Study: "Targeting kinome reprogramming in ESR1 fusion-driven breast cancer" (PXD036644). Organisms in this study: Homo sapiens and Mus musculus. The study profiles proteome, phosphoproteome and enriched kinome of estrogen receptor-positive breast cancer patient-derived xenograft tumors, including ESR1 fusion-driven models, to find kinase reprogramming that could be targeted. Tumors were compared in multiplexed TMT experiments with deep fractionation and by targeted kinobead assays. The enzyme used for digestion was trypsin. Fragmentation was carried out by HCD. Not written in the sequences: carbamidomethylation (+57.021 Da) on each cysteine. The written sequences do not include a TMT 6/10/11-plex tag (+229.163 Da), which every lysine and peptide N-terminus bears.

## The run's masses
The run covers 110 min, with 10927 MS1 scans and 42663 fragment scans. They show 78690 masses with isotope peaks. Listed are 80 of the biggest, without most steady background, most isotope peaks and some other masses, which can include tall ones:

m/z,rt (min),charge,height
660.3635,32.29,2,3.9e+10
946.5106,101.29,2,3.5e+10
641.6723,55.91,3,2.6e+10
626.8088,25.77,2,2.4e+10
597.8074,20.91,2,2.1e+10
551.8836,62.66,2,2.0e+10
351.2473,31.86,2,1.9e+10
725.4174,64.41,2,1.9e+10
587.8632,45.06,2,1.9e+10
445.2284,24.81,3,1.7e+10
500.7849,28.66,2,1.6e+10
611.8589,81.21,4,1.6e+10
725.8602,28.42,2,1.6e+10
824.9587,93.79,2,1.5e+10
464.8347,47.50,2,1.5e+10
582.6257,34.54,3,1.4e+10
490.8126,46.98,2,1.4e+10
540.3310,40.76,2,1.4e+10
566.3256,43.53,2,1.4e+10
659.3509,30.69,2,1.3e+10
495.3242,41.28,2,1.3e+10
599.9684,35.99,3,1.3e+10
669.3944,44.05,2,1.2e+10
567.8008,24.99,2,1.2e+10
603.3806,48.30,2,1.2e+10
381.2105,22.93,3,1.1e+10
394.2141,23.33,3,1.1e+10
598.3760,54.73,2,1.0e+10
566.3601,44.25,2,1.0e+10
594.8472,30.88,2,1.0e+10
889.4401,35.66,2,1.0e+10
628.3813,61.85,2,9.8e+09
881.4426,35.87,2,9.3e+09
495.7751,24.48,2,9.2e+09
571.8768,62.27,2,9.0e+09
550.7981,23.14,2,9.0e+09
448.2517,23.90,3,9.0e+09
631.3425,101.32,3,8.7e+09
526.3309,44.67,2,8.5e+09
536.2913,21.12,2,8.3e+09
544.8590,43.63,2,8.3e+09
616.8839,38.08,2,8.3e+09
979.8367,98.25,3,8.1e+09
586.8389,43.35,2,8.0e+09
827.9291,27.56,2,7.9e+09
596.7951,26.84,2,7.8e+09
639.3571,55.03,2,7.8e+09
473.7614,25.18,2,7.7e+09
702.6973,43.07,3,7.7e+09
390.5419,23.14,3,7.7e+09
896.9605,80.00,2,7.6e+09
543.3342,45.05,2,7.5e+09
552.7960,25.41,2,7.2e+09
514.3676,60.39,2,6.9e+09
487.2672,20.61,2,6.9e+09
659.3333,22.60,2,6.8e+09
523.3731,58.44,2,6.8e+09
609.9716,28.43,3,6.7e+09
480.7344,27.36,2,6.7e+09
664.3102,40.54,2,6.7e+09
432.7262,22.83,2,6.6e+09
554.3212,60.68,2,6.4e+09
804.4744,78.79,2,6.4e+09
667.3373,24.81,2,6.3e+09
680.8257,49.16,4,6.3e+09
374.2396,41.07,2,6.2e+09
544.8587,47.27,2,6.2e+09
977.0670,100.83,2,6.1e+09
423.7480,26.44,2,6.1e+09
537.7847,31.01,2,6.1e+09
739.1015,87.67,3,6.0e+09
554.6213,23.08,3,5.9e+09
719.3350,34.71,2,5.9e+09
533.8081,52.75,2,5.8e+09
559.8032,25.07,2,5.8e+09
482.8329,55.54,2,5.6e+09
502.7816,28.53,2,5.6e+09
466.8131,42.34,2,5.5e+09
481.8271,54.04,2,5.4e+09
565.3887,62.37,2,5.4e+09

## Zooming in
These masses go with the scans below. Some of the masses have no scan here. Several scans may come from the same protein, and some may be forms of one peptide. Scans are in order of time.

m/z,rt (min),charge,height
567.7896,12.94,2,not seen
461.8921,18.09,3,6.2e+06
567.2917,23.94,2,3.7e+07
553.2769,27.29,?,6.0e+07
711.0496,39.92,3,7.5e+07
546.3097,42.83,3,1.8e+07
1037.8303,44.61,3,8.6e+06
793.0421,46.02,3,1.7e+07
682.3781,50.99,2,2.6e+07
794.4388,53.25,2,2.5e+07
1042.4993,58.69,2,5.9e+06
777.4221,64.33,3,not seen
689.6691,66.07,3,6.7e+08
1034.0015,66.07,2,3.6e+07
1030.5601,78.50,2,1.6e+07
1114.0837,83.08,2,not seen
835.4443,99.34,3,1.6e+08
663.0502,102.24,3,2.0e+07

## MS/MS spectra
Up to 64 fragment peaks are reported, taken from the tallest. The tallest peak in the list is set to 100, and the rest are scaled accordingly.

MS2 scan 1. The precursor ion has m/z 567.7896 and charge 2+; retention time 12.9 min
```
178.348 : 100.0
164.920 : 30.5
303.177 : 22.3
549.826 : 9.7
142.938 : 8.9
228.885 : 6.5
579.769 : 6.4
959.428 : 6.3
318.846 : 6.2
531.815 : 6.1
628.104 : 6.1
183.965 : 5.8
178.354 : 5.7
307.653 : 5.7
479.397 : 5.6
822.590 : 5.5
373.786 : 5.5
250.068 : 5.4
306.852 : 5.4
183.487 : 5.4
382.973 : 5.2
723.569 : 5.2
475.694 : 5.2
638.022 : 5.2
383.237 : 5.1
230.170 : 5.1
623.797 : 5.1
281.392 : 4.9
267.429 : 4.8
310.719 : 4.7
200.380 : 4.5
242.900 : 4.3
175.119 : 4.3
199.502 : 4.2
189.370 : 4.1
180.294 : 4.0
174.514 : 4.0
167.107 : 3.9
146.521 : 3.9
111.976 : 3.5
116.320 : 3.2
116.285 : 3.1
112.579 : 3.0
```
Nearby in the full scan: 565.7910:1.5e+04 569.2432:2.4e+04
Match: unidentified

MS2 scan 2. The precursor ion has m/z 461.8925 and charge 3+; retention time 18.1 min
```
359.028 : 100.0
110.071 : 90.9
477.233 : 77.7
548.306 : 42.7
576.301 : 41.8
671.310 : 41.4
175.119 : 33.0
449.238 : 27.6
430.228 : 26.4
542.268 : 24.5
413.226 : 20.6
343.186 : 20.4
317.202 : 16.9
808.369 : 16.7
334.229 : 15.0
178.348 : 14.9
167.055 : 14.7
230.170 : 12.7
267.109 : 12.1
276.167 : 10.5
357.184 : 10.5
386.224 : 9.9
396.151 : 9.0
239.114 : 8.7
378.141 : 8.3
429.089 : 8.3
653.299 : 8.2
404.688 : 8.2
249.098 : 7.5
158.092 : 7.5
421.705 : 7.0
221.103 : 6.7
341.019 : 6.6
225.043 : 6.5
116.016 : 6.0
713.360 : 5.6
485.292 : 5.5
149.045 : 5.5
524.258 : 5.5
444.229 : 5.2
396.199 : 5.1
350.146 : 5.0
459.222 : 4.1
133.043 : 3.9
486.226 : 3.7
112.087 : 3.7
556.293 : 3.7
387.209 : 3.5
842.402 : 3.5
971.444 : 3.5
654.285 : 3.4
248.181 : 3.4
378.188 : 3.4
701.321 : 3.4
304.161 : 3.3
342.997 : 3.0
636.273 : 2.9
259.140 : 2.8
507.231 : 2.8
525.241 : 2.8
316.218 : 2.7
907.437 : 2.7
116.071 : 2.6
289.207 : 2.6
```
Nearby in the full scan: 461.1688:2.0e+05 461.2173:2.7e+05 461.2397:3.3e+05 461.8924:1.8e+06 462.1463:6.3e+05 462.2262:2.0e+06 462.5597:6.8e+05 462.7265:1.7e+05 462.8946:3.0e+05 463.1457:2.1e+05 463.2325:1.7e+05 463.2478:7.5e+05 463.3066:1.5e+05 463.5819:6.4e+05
Match: SCVHEEHTR
Conf.: 0.99
Source protein: A-kinase anchor protein 9 (AKAP9, Q99996)
Annotated peaks:
110.07 → Imm-H
112.09 → Imm-R-NH3
133.04 → Imm-C(cam)
158.09 → y1-NH3
175.12 → y1
221.10 → HT-H2O internal
230.17 → intact tag
239.11 → HT internal
249.10 → HE-H2O internal
259.14 → y2-NH3
267.11 → HE internal
276.17 → y2
289.21 → a1
317.20 → b1
357.18 → b4++
378.14 → HEE-H2O internal
396.15 → HEE internal
396.20 → y3-NH3
404.69 → y6++
413.23 → y3
421.71 → b5++
449.24 → a2
459.22 → b2-H2O
477.23 → b2
486.23 → b6++
524.26 → y4-H2O
525.24 → y4-NH3
542.27 → y4
548.31 → a3
576.30 → b3
653.30 → y5-H2O
654.29 → y5-NH3
671.31 → y5
713.36 → b4
808.37 → y6
842.40 → b5
907.44 → y7
971.44 → b6

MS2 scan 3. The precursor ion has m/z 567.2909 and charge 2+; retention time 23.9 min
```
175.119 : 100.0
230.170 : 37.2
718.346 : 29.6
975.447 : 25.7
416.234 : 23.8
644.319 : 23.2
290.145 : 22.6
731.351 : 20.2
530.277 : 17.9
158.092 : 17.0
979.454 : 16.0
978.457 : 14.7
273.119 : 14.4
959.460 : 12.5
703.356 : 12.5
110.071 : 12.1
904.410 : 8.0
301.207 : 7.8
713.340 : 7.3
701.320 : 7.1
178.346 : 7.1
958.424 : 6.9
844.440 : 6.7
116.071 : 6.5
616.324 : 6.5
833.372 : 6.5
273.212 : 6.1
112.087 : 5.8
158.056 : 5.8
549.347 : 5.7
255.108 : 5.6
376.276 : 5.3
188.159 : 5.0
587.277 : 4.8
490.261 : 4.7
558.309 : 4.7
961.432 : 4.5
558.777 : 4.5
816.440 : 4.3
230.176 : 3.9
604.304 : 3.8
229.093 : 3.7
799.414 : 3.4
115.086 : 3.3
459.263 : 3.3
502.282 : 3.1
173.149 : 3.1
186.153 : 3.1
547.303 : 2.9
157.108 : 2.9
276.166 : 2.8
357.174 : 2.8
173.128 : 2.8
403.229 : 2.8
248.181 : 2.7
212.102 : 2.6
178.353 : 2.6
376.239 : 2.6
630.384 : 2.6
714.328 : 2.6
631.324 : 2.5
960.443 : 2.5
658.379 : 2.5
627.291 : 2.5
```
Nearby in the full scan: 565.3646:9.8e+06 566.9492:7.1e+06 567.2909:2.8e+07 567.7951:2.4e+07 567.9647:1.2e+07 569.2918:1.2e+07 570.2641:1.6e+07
Match: ADNNSLDR
Conf.: 0.99
Source protein: Transmembrane protein 168 (Tmem168, Q91VX9, Mus musculus)
Annotated peaks:
112.09 → Imm-R-NH3
157.11 → y1-H2O
158.09 → y1-NH3
175.12 → y1
229.09 → NN internal
230.17 → intact tag
273.12 → y2-NH3
273.21 → a1
290.15 → y2
301.21 → b1
403.23 → y3
416.23 → b2
490.26 → y4
502.28 → a3
530.28 → b3
558.78 → precursor-NH3++
587.28 → y5-NH3
604.30 → y5
616.32 → a4
627.29 → b4-NH3
644.32 → b4
701.32 → y6-NH3
703.36 → a5
713.34 → b5-H2O
714.33 → b5-NH3
718.35 → y6
731.35 → b5
816.44 → a6
833.37 → y7
844.44 → b6
959.46 → b7

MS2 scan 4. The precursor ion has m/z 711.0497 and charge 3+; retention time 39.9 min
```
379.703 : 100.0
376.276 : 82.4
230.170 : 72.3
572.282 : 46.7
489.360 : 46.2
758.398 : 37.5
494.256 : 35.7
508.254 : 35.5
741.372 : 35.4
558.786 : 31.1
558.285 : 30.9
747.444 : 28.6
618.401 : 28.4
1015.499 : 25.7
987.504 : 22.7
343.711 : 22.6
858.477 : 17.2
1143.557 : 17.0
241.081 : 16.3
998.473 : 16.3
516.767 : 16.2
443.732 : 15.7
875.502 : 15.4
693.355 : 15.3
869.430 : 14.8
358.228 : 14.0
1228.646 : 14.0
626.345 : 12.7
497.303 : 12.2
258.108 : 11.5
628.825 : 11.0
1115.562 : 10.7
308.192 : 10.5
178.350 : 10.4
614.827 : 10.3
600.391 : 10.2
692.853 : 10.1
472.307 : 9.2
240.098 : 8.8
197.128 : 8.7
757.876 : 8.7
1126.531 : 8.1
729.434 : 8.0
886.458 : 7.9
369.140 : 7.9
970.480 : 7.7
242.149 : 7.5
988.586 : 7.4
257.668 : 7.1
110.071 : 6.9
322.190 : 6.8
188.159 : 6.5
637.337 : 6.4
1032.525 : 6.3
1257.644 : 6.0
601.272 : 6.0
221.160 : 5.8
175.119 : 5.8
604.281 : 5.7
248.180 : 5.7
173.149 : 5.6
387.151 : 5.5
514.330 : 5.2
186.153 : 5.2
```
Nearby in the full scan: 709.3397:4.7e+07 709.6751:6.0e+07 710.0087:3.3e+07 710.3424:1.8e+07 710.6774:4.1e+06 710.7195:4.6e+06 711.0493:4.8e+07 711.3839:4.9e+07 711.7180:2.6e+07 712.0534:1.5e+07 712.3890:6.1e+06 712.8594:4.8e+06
Match: QREDQEQLQEEIK
Conf.: 0.99
Source protein: A-kinase anchor protein 9 (AKAP9, Q99996)
Annotated peaks:
230.17 → intact tag
240.10 → QE-H2O internal
242.15 → QL internal
257.67 → b2++
258.11 → QE internal
322.19 → b3++
358.23 → b1
369.14 → QEE-H2O internal
376.28 → y1
379.70 → b4++
387.15 → QEE internal
443.73 → b5++
489.36 → y2
497.30 → b2-NH3
508.25 → b6++
514.33 → b2
572.28 → b7++
600.39 → y3-H2O
618.40 → y3
626.35 → b3-NH3
628.83 → b8++
692.85 → b9++
693.36 → b9++ isotope
729.43 → y4-H2O
741.37 → b4-NH3
747.44 → y4
758.40 → b4
858.48 → y5-NH3
869.43 → b5-NH3
875.50 → y5
886.46 → b5
987.50 → a6
988.59 → y6
998.47 → b6-NH3
1015.50 → b6
1115.56 → a7
1126.53 → b7-NH3
1143.56 → b7

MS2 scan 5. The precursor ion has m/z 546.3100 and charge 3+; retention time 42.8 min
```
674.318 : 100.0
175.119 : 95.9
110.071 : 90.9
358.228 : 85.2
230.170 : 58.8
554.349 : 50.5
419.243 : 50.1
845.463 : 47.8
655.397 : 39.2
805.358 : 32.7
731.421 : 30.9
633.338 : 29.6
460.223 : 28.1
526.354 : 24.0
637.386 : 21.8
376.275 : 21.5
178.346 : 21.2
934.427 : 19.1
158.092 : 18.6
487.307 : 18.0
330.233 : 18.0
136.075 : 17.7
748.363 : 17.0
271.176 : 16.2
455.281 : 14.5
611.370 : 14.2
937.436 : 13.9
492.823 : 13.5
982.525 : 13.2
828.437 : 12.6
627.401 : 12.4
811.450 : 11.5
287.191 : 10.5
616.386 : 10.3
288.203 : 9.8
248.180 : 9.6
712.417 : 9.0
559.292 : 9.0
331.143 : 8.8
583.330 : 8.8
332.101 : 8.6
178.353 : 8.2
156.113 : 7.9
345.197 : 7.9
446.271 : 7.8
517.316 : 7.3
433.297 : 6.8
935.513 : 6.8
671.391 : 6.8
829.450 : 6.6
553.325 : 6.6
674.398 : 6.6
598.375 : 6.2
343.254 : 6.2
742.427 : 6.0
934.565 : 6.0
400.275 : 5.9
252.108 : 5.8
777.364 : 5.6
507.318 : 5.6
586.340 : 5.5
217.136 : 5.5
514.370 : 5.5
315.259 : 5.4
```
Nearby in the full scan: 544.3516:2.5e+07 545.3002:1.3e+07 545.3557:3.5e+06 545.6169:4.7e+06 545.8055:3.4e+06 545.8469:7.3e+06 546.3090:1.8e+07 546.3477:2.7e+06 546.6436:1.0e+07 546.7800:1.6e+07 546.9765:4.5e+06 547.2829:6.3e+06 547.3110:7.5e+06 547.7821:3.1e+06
Match: GAPVTHNGCLLLR
Conf.: 0.99
Source protein: Ras-interacting protein 1 (RASIP1, Q5U651)
Annotated peaks:
110.07 → Imm-H
158.09 → y1-NH3
175.12 → y1
230.17 → intact tag
252.11 → HN internal
271.18 → y2-NH3
287.19 → b1
288.20 → y2
330.23 → a2
331.14 → GCL internal
332.10 → NGC internal
358.23 → b2
455.28 → b3
514.37 → y4
526.35 → a4
554.35 → b4
627.40 → a5
637.39 → b5-H2O
655.40 → b5
674.40 → y5
731.42 → y6
828.44 → y7-NH3
845.46 → y7
982.53 → y8

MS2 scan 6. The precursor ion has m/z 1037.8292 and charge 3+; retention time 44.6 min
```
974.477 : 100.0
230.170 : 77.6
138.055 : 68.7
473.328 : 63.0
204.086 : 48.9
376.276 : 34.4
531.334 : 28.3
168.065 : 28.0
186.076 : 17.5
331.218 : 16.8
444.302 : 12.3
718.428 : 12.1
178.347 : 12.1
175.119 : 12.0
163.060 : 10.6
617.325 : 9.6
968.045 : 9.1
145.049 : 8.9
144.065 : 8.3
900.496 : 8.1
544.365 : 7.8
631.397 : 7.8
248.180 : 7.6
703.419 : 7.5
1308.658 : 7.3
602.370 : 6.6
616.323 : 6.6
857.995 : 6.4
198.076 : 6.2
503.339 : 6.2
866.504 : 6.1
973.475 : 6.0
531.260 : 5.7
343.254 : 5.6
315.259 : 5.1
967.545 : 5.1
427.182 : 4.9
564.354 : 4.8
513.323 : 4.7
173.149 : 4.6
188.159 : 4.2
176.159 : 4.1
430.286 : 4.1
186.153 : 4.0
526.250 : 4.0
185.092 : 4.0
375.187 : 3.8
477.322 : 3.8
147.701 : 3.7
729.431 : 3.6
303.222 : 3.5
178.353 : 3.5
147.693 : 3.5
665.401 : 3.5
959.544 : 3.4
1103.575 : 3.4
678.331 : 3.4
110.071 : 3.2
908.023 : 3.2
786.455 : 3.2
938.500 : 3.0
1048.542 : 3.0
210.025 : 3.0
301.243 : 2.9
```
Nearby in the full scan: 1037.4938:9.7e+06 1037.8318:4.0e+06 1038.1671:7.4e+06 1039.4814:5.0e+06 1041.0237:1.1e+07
Match: no peptide assigned

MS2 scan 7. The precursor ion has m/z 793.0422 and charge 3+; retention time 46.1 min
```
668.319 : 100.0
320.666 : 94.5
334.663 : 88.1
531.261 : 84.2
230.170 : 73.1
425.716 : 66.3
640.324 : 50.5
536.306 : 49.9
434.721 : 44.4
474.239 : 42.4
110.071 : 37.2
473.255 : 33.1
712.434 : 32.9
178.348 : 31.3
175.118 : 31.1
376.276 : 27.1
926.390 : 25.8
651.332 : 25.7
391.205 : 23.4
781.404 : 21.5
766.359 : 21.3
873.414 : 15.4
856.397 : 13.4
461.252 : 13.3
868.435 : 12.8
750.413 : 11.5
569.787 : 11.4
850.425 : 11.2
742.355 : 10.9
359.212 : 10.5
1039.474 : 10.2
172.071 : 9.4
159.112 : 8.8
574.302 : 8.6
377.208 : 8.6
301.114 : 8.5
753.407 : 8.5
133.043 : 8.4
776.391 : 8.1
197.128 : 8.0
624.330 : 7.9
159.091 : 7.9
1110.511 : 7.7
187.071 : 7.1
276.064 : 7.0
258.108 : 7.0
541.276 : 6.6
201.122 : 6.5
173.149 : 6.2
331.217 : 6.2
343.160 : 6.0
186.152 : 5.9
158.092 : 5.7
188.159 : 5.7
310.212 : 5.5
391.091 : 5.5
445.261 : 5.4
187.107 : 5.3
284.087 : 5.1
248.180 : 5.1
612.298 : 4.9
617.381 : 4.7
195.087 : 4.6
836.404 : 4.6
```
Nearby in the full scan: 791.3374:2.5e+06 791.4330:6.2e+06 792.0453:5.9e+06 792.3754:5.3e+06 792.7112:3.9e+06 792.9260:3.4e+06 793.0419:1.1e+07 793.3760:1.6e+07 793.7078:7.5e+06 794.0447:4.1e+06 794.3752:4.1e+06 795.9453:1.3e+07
Match: EDGHLSVNGEALCDDCK
Conf.: 0.99
Source protein: Isoform 8 of SUN domain-containing protein 1 (SUN1, O94901-9)
Annotated peaks:
110.07 → Imm-H
133.04 → Imm-C(cam)
159.11 → SV-CO internal
172.07 → NG internal
187.07 → GE internal
187.11 → SV internal
195.09 → GH internal
201.12 → LS internal
230.17 → intact tag
258.11 → GEA internal
276.06 → CD internal
301.11 → NGE internal
331.22 → a1
334.66 → b4++
359.21 → b1
376.28 → y1
391.09 → CDD internal
391.21 → b5++
425.72 → b6-H2O++
434.72 → b6++
474.24 → b2
531.26 → b3
536.31 → y2
541.28 → b8++
569.79 → b9++
640.32 → a4
651.33 → y3
668.32 → b4
753.41 → a5
766.36 → y4
781.40 → b5
850.43 → b6-H2O
868.44 → b6
926.39 → y5
1039.47 → y6
1110.51 → y7

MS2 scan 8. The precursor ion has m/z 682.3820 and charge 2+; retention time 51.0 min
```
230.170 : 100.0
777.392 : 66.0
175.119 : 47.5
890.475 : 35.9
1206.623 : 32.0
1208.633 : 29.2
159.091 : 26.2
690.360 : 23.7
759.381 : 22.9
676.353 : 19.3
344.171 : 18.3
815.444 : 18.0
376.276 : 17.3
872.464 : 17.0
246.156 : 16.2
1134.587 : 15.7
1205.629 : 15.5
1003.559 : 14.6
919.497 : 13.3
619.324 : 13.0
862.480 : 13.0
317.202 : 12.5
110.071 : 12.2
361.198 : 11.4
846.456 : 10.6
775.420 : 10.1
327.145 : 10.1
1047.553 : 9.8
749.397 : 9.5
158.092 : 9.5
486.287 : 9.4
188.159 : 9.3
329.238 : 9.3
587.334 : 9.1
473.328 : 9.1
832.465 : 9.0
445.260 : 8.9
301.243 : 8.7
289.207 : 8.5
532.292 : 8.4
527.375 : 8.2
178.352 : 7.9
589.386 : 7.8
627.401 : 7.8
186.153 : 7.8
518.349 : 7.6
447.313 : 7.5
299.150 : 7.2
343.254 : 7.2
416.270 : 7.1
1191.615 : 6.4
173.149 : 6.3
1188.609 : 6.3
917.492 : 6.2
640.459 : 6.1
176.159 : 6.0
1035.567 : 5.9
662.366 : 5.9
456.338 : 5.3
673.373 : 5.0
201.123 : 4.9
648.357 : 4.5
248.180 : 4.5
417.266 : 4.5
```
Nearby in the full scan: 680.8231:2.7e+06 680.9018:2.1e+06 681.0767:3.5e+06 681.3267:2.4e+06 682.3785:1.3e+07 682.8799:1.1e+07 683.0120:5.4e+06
Match: SQSSASLIWR
Conf.: 0.99
Source protein: A-kinase anchor protein 9 (AKAP9, Q99996)
Annotated peaks:
158.09 → y1-NH3
159.09 → Imm-W
175.12 → y1
201.12 → SL internal
230.17 → intact tag
289.21 → a1
317.20 → b1
344.17 → y2-NH3
361.20 → y2
417.27 → a2
445.26 → b2
532.29 → b3
619.32 → b4
662.37 → a5
673.37 → precursor-H2O++
690.36 → b5
749.40 → a6
759.38 → b6-H2O
777.39 → b6
815.44 → y7-NH3
832.47 → y7
862.48 → a7
872.46 → b7-H2O
890.48 → b7
919.50 → y8
1003.56 → b8
1047.55 → y9

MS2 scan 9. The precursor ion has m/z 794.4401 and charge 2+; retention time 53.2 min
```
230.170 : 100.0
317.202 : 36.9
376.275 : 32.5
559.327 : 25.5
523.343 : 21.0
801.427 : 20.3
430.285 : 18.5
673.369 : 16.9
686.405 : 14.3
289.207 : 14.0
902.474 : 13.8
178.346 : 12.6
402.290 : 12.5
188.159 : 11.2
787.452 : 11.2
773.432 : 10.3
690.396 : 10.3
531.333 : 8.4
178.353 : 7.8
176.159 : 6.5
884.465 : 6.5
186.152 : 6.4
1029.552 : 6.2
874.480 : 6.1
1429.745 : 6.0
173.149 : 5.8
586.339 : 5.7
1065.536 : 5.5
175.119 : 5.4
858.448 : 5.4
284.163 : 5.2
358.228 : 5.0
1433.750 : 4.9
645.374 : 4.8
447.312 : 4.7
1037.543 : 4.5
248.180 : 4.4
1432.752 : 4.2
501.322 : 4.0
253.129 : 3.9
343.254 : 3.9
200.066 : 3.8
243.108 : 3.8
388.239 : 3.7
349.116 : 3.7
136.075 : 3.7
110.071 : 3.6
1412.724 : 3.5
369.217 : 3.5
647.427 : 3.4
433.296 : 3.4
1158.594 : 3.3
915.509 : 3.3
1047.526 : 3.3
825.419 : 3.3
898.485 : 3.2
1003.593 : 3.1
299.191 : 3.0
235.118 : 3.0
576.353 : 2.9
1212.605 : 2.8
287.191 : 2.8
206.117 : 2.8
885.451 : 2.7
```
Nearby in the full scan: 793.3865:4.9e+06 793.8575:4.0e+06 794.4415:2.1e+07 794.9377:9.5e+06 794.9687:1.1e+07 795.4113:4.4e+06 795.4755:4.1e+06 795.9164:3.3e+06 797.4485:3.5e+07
Match: SLENQTYFK
Conf.: 0.99
Source protein: A-kinase anchor protein 9 (AKAP9, Q99996)
Annotated peaks:
136.08 → Imm-Y
230.17 → intact tag
243.11 → NQ internal
289.21 → a1
317.20 → b1
376.28 → y1
402.29 → a2
430.29 → b2
523.34 → y2
531.33 → a3
559.33 → b3
645.37 → a4
673.37 → b4
686.41 → y3
773.43 → a5
787.45 → y4
801.43 → b5
874.48 → a6
884.47 → b6-H2O
885.45 → b6-NH3
898.49 → y5-NH3
902.47 → b6
915.51 → y5
1029.55 → y6
1037.54 → a7
1047.53 → b7-H2O
1065.54 → b7
1158.59 → y7
1212.61 → b8

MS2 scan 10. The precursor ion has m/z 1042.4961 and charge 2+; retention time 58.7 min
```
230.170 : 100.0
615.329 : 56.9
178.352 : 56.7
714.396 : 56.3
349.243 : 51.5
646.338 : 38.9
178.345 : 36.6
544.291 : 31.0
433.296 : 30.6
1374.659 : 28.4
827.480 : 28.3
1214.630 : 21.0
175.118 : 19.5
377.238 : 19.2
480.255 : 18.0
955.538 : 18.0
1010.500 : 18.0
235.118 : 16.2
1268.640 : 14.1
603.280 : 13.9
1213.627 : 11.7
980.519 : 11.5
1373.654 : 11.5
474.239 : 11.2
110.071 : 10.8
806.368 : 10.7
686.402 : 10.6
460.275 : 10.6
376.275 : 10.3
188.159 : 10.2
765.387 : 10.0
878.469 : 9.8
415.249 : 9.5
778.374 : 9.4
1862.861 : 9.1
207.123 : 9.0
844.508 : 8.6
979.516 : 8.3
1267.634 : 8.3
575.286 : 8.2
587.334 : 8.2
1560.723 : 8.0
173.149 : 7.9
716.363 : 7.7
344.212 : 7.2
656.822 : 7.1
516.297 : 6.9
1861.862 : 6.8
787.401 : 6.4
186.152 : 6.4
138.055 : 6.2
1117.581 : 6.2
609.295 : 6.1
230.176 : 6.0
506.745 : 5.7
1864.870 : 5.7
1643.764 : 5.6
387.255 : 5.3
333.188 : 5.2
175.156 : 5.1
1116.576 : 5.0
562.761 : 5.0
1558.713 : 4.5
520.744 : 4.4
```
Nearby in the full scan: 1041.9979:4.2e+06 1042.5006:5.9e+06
Match: FM[Oxidation]ADCPHTIGVEFGTR selected as M+1
Conf.: 0.99
Source protein: Ras-related protein Rab-14 (RAB14, P61106)
Annotated peaks:
110.07 → Imm-H
175.12 → y1
230.17 → intact tag
333.19 → y3
349.24 → a1
377.24 → b1
460.28 → b2-CH4SO
480.26 → y4
609.30 → y5
646.34 → b4-CH4SO
765.39 → y7
806.37 → b5-CH4SO
878.47 → y8
979.52 → y9
980.52 → y9 isotope
1116.58 → y10
1117.58 → y10 isotope
1213.63 → y11
1214.63 → y11 isotope
1373.65 → y12
1374.66 → y12 isotope

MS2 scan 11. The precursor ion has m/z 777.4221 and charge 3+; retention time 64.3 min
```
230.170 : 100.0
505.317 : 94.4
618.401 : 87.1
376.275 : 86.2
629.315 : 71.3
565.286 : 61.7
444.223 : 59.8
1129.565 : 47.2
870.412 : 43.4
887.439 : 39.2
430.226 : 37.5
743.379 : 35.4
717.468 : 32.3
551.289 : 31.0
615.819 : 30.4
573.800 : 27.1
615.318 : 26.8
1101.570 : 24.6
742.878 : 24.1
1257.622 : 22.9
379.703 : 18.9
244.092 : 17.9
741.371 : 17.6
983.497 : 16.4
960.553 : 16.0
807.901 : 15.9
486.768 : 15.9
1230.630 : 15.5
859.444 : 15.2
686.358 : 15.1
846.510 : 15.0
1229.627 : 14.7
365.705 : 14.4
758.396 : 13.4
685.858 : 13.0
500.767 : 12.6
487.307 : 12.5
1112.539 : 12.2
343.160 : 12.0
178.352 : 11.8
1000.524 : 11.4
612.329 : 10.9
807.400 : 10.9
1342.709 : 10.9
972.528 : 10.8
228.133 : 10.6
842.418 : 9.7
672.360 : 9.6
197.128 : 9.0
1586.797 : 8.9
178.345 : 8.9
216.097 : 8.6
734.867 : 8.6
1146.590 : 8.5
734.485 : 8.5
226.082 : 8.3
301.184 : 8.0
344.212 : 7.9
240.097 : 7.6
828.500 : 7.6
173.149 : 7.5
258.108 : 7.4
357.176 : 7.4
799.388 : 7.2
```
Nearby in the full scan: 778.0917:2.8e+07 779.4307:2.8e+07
Match: NREEEIEQLNEVIEK
Conf.: 0.99
Source protein: A-kinase anchor protein 9 (AKAP9, Q99996)
Annotated peaks:
216.10 → NE-CO internal
226.08 → NE-H2O internal
228.13 → LN internal
230.17 → intact tag
240.10 → EQ-H2O internal
244.09 → NE internal
258.11 → EQ internal
343.16 → NEV internal
344.21 → b1
357.18 → LNE internal
376.28 → y1
379.70 → b4++
444.22 → b5++
487.31 → y2-H2O
500.77 → b6++
505.32 → y2
565.29 → b7++
612.33 → b3-NH3
618.40 → y3
629.32 → b8++
685.86 → b9++
686.36 → b9++ isotope
717.47 → y4
741.37 → b4-NH3
742.88 → b10++
743.38 → b10++ isotope
758.40 → b4
807.40 → b11++
807.90 → b11++ isotope
828.50 → y5-H2O
846.51 → y5
859.44 → a5
870.41 → b5-NH3
887.44 → b5
960.55 → y6
972.53 → a6
983.50 → b6-NH3
1000.52 → b6
1101.57 → a7
1112.54 → b7-NH3
1129.57 → b7
1229.63 → a8
1230.63 → a8 isotope
1257.62 → b8

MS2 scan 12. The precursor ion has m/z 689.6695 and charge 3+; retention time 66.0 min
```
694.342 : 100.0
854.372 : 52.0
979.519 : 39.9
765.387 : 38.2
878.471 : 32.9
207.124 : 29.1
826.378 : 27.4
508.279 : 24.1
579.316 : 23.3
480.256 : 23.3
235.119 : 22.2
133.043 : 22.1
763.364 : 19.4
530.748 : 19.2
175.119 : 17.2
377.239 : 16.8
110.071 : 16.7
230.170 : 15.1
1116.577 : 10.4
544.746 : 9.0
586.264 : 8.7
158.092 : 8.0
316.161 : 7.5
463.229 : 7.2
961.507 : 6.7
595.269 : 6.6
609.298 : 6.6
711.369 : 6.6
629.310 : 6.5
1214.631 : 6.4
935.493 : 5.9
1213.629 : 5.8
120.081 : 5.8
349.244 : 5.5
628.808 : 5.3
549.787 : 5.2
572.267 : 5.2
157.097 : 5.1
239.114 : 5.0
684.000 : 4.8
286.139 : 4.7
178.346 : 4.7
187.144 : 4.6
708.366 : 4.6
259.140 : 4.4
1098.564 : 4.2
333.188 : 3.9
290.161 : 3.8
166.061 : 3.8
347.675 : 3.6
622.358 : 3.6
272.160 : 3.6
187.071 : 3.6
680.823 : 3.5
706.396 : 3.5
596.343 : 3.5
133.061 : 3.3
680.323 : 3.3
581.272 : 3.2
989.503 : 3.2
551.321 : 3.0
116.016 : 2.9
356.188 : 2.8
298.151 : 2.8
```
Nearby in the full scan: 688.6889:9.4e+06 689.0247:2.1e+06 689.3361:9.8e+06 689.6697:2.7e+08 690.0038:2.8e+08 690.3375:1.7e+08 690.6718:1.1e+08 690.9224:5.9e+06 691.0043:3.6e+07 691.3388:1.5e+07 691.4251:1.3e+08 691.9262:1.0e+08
Match: FMADCPHTIGVEFGTR
Conf.: 0.99
Source protein: Ras-related protein Rab-14 (RAB14, P61106)
Annotated peaks:
110.07 → Imm-H
120.08 → Imm-F
133.04 → Imm-C(cam)
157.10 → GV internal
158.09 → y1-NH3
175.12 → y1
187.07 → AD internal
207.12 → PH-CO internal
230.17 → intact tag
235.12 → PH internal
239.11 → HT internal
259.14 → y2-NH3
272.16 → TIG internal
286.14 → GVE internal
316.16 → y3-NH3
333.19 → y3
349.24 → a1
377.24 → b1
463.23 → y4-NH3
480.26 → y4
508.28 → b2
544.75 → b7++
549.79 → y10-H2O++
551.32 → a3
579.32 → b3
586.26 → b8-H2O++
595.27 → b8++
609.30 → y5
680.32 → b10++
680.82 → b10++ isotope
684.00 → precursor-NH3+++
694.34 → b4
708.37 → y6
765.39 → y7
826.38 → a5
854.37 → b5
878.47 → y8
961.51 → y9-H2O
979.52 → y9
1098.56 → y10-H2O
1116.58 → y10
1213.63 → y11
1214.63 → y11 isotope

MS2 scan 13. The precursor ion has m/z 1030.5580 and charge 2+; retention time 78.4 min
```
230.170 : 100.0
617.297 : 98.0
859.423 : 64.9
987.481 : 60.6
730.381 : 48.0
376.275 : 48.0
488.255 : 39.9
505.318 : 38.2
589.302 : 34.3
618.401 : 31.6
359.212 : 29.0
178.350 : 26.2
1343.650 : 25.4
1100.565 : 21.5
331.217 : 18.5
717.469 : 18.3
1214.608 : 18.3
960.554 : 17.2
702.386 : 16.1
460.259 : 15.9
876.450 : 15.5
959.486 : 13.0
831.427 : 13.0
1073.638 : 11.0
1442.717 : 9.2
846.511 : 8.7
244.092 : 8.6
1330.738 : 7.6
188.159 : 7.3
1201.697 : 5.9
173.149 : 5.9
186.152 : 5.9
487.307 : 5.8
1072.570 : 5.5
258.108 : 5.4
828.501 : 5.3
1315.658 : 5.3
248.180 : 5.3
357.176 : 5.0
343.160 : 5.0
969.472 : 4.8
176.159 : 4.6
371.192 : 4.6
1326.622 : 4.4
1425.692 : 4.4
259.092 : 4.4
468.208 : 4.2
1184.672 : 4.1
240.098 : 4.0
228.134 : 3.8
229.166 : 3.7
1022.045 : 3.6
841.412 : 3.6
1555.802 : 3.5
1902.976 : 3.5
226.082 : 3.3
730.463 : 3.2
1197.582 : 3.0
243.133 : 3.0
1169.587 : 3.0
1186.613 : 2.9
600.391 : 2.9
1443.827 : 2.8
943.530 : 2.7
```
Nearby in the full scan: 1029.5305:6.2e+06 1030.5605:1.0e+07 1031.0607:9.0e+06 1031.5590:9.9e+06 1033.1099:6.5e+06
Relative to scan 11, this peptide measures about 270.14 Da lighter. The peaks in common include that scan's y1, y2, y3, y4, y5 and y6. Moved by the same mass: scan 11's b4 to 488.26 (b2 here), b5 to 617.30 (b3 here), b6 to 730.38 (b4 here), b7 to 859.42 (b5 here), b8 to 987.48 (b6 here).
Match: EEEIEQLNEVIEK
Conf.: 0.99
Source protein: A-kinase anchor protein 9 (AKAP9, Q99996)
Annotated peaks:
226.08 → NE-H2O internal
228.13 → LN internal
230.17 → intact tag
240.10 → EQ-H2O internal
243.13 → EI internal
244.09 → NE internal
258.11 → EQ internal
259.09 → EE internal
331.22 → a1
343.16 → NEV internal
357.18 → LNE internal
359.21 → b1
371.19 → IEQ internal
376.28 → y1
460.26 → a2
487.31 → y2-H2O
488.26 → b2
505.32 → y2
589.30 → a3
600.39 → y3-H2O
617.30 → b3
618.40 → y3
702.39 → a4
717.47 → y4
730.38 → b4
828.50 → y5-H2O
831.43 → a5
841.41 → b5-H2O
846.51 → y5
859.42 → b5
943.53 → y6-NH3
959.49 → a6
960.55 → y6
969.47 → b6-H2O
987.48 → b6
1022.05 → precursor-NH3++
1072.57 → a7
1073.64 → y7
1100.57 → b7
1184.67 → y8-NH3
1186.61 → a8
1197.58 → b8-NH3
1201.70 → y8
1214.61 → b8
1315.66 → a9
1326.62 → b9-NH3
1330.74 → y9
1343.65 → b9
1425.69 → b10-NH3
1442.72 → b10
1443.83 → y10
1555.80 → b11

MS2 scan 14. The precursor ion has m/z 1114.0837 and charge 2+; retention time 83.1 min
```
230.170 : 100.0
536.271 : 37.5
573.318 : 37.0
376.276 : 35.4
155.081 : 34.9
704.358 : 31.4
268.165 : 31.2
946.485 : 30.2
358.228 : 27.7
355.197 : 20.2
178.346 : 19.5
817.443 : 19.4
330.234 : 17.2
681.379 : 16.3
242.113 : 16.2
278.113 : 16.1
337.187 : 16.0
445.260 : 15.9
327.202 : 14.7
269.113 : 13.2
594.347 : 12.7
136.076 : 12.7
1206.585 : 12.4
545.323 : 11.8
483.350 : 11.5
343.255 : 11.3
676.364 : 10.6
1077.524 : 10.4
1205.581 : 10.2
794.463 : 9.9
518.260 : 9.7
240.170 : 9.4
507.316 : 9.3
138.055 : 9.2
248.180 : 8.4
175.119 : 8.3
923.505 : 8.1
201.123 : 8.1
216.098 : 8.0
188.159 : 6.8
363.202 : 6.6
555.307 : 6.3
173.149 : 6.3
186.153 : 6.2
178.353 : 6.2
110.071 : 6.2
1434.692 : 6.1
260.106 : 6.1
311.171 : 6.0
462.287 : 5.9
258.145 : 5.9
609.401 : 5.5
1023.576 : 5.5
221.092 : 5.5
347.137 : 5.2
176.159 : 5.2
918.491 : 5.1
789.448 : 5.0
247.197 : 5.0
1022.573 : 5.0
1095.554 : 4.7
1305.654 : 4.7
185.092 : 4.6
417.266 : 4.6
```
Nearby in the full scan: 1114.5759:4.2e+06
Match: QSQMLEMQVELSSMK
Conf.: 0.99
Source protein: A-kinase anchor protein 9 (AKAP9, Q99996)
Annotated peaks:
230.17 → intact tag
330.23 → a1
347.14 → SQM internal
358.23 → b1
376.28 → y1
417.27 → a2
445.26 → b2
507.32 → y2
545.32 → a3
555.31 → b3-H2O
573.32 → b3
594.35 → y3
676.36 → a4
681.38 → y4
704.36 → b4
789.45 → a5
794.46 → y5
817.44 → b5
918.49 → a6
923.51 → y6
946.49 → b6
1022.57 → y7
1023.58 → y7 isotope
1077.52 → b7
1205.58 → b8
1206.59 → b8 isotope

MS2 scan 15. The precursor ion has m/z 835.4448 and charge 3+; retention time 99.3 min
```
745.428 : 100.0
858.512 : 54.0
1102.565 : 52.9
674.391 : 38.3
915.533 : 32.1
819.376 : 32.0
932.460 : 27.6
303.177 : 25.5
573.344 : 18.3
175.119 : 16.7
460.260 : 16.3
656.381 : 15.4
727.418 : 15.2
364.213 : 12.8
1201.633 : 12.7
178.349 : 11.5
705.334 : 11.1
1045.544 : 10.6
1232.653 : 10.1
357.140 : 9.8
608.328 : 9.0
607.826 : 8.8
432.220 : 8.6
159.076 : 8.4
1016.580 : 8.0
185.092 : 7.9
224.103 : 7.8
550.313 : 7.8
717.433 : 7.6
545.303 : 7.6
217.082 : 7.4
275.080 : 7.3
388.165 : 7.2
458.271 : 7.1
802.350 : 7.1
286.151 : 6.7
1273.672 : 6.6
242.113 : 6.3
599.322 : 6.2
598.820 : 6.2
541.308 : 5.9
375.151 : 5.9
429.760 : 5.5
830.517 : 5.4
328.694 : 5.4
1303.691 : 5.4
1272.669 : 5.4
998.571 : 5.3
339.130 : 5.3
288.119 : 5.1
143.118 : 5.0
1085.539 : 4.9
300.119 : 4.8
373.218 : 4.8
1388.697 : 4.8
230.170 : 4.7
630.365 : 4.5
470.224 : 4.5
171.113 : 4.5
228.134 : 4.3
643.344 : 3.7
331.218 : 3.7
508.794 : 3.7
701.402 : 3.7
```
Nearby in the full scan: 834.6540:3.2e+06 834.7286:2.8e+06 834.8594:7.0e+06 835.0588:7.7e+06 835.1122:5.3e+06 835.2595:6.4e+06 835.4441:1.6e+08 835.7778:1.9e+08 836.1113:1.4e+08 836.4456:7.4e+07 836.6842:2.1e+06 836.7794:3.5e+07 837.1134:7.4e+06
Match: TELTALGTTDAVGLLNCLEQR
Conf.: 0.99
Source protein: A-kinase anchor protein 9 (AKAP9, Q99996)
Annotated peaks:
143.12 → LG-CO internal
159.08 → GT internal
171.11 → LG internal
175.12 → y1
217.08 → TD internal
228.13 → LN internal
230.17 → intact tag
275.08 → NC internal
286.15 → y2-NH3
288.12 → TDA internal
303.18 → y2
331.22 → b1
375.15 → GTTD internal
388.17 → LNC internal
432.22 → y3
460.26 → b2
545.30 → y4
573.34 → b3
656.38 → b4-H2O
674.39 → b4
705.33 → y5
717.43 → a5
727.42 → b5-H2O
745.43 → b5
802.35 → y6-NH3
819.38 → y6
830.52 → a6
858.51 → b6
915.53 → b7
932.46 → y7
998.57 → b8-H2O
1016.58 → b8
1045.54 → y8
1085.54 → y9-NH3
1102.57 → y9
1201.63 → y10
1232.65 → b10
1272.67 → y11
1273.67 → y11 isotope
1303.69 → b11

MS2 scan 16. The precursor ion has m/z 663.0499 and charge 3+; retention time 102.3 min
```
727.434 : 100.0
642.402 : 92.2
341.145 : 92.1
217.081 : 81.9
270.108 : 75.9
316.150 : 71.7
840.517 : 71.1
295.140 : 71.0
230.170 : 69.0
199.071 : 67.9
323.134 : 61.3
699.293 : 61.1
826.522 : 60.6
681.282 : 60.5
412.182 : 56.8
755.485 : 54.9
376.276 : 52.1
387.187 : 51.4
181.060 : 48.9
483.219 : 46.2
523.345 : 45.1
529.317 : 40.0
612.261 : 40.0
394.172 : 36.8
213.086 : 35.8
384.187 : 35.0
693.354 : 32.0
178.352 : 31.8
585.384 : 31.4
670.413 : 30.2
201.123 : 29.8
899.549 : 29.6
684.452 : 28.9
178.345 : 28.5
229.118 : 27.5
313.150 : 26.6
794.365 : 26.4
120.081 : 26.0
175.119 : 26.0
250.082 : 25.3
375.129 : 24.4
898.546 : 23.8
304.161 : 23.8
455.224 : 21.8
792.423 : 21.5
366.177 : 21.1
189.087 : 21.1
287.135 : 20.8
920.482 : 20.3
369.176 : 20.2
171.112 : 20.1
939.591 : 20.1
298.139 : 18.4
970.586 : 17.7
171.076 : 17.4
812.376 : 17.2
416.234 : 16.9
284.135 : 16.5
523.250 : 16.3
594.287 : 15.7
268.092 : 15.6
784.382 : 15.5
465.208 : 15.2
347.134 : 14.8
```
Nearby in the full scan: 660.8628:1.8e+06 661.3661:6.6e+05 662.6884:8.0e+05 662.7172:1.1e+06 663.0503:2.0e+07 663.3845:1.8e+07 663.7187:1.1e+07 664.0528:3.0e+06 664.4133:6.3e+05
Match: GELLLALQQVFLEER
Conf.: 0.99
Source protein: A-kinase anchor protein 9 (AKAP9, Q99996)
Annotated peaks:
120.08 → Imm-F
175.12 → y1
230.17 → intact tag
287.14 → y2-NH3
304.16 → y2
416.23 → b2
529.32 → b3
642.40 → b4
693.35 → y5
755.49 → b5
792.42 → y6
826.52 → b6
920.48 → y7

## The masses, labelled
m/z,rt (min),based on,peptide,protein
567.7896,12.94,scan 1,unknown,-
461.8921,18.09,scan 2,SCVHEEHTR,AKAP9
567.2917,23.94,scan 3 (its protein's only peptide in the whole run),ADNNSLDR,Tmem168 (rests on one peptide)
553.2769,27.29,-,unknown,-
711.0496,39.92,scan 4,QREDQEQLQEEIK,AKAP9
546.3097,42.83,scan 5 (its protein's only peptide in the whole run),GAPVTHNGCLLLR,RASIP1 (rests on one peptide)
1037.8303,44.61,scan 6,unknown,-
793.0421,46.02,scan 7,EDGHLSVNGEALCDDCK,SUN1
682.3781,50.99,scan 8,SQSSASLIWR,AKAP9
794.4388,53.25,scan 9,SLENQTYFK,AKAP9
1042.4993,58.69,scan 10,FM[Oxidation]ADCPHTIGVEFGTR selected as M+1,RAB14
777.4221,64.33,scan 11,NREEEIEQLNEVIEK,AKAP9
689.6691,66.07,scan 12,FMADCPHTIGVEFGTR,RAB14
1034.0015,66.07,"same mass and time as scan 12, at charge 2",FMADCPHTIGVEFGTR,RAB14
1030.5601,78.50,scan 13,EEEIEQLNEVIEK,AKAP9
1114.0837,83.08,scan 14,QSQMLEMQVELSSMK,AKAP9
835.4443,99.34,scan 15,TELTALGTTDAVGLLNCLEQR,AKAP9
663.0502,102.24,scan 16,GELLLALQQVFLEER,AKAP9

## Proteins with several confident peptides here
- Scans 2, 4, 8, 9, 11, 13, 14, 15 and 16: 9 peptides of A-kinase anchor protein 9 (AKAP9, Q99996). These scans cover residues 1619-1631, 1763-1772, 1781-1789, 2344-2358, 2476-2484, 3024-3038, 3047-3067 and 3130-3144 of its 3907 residues.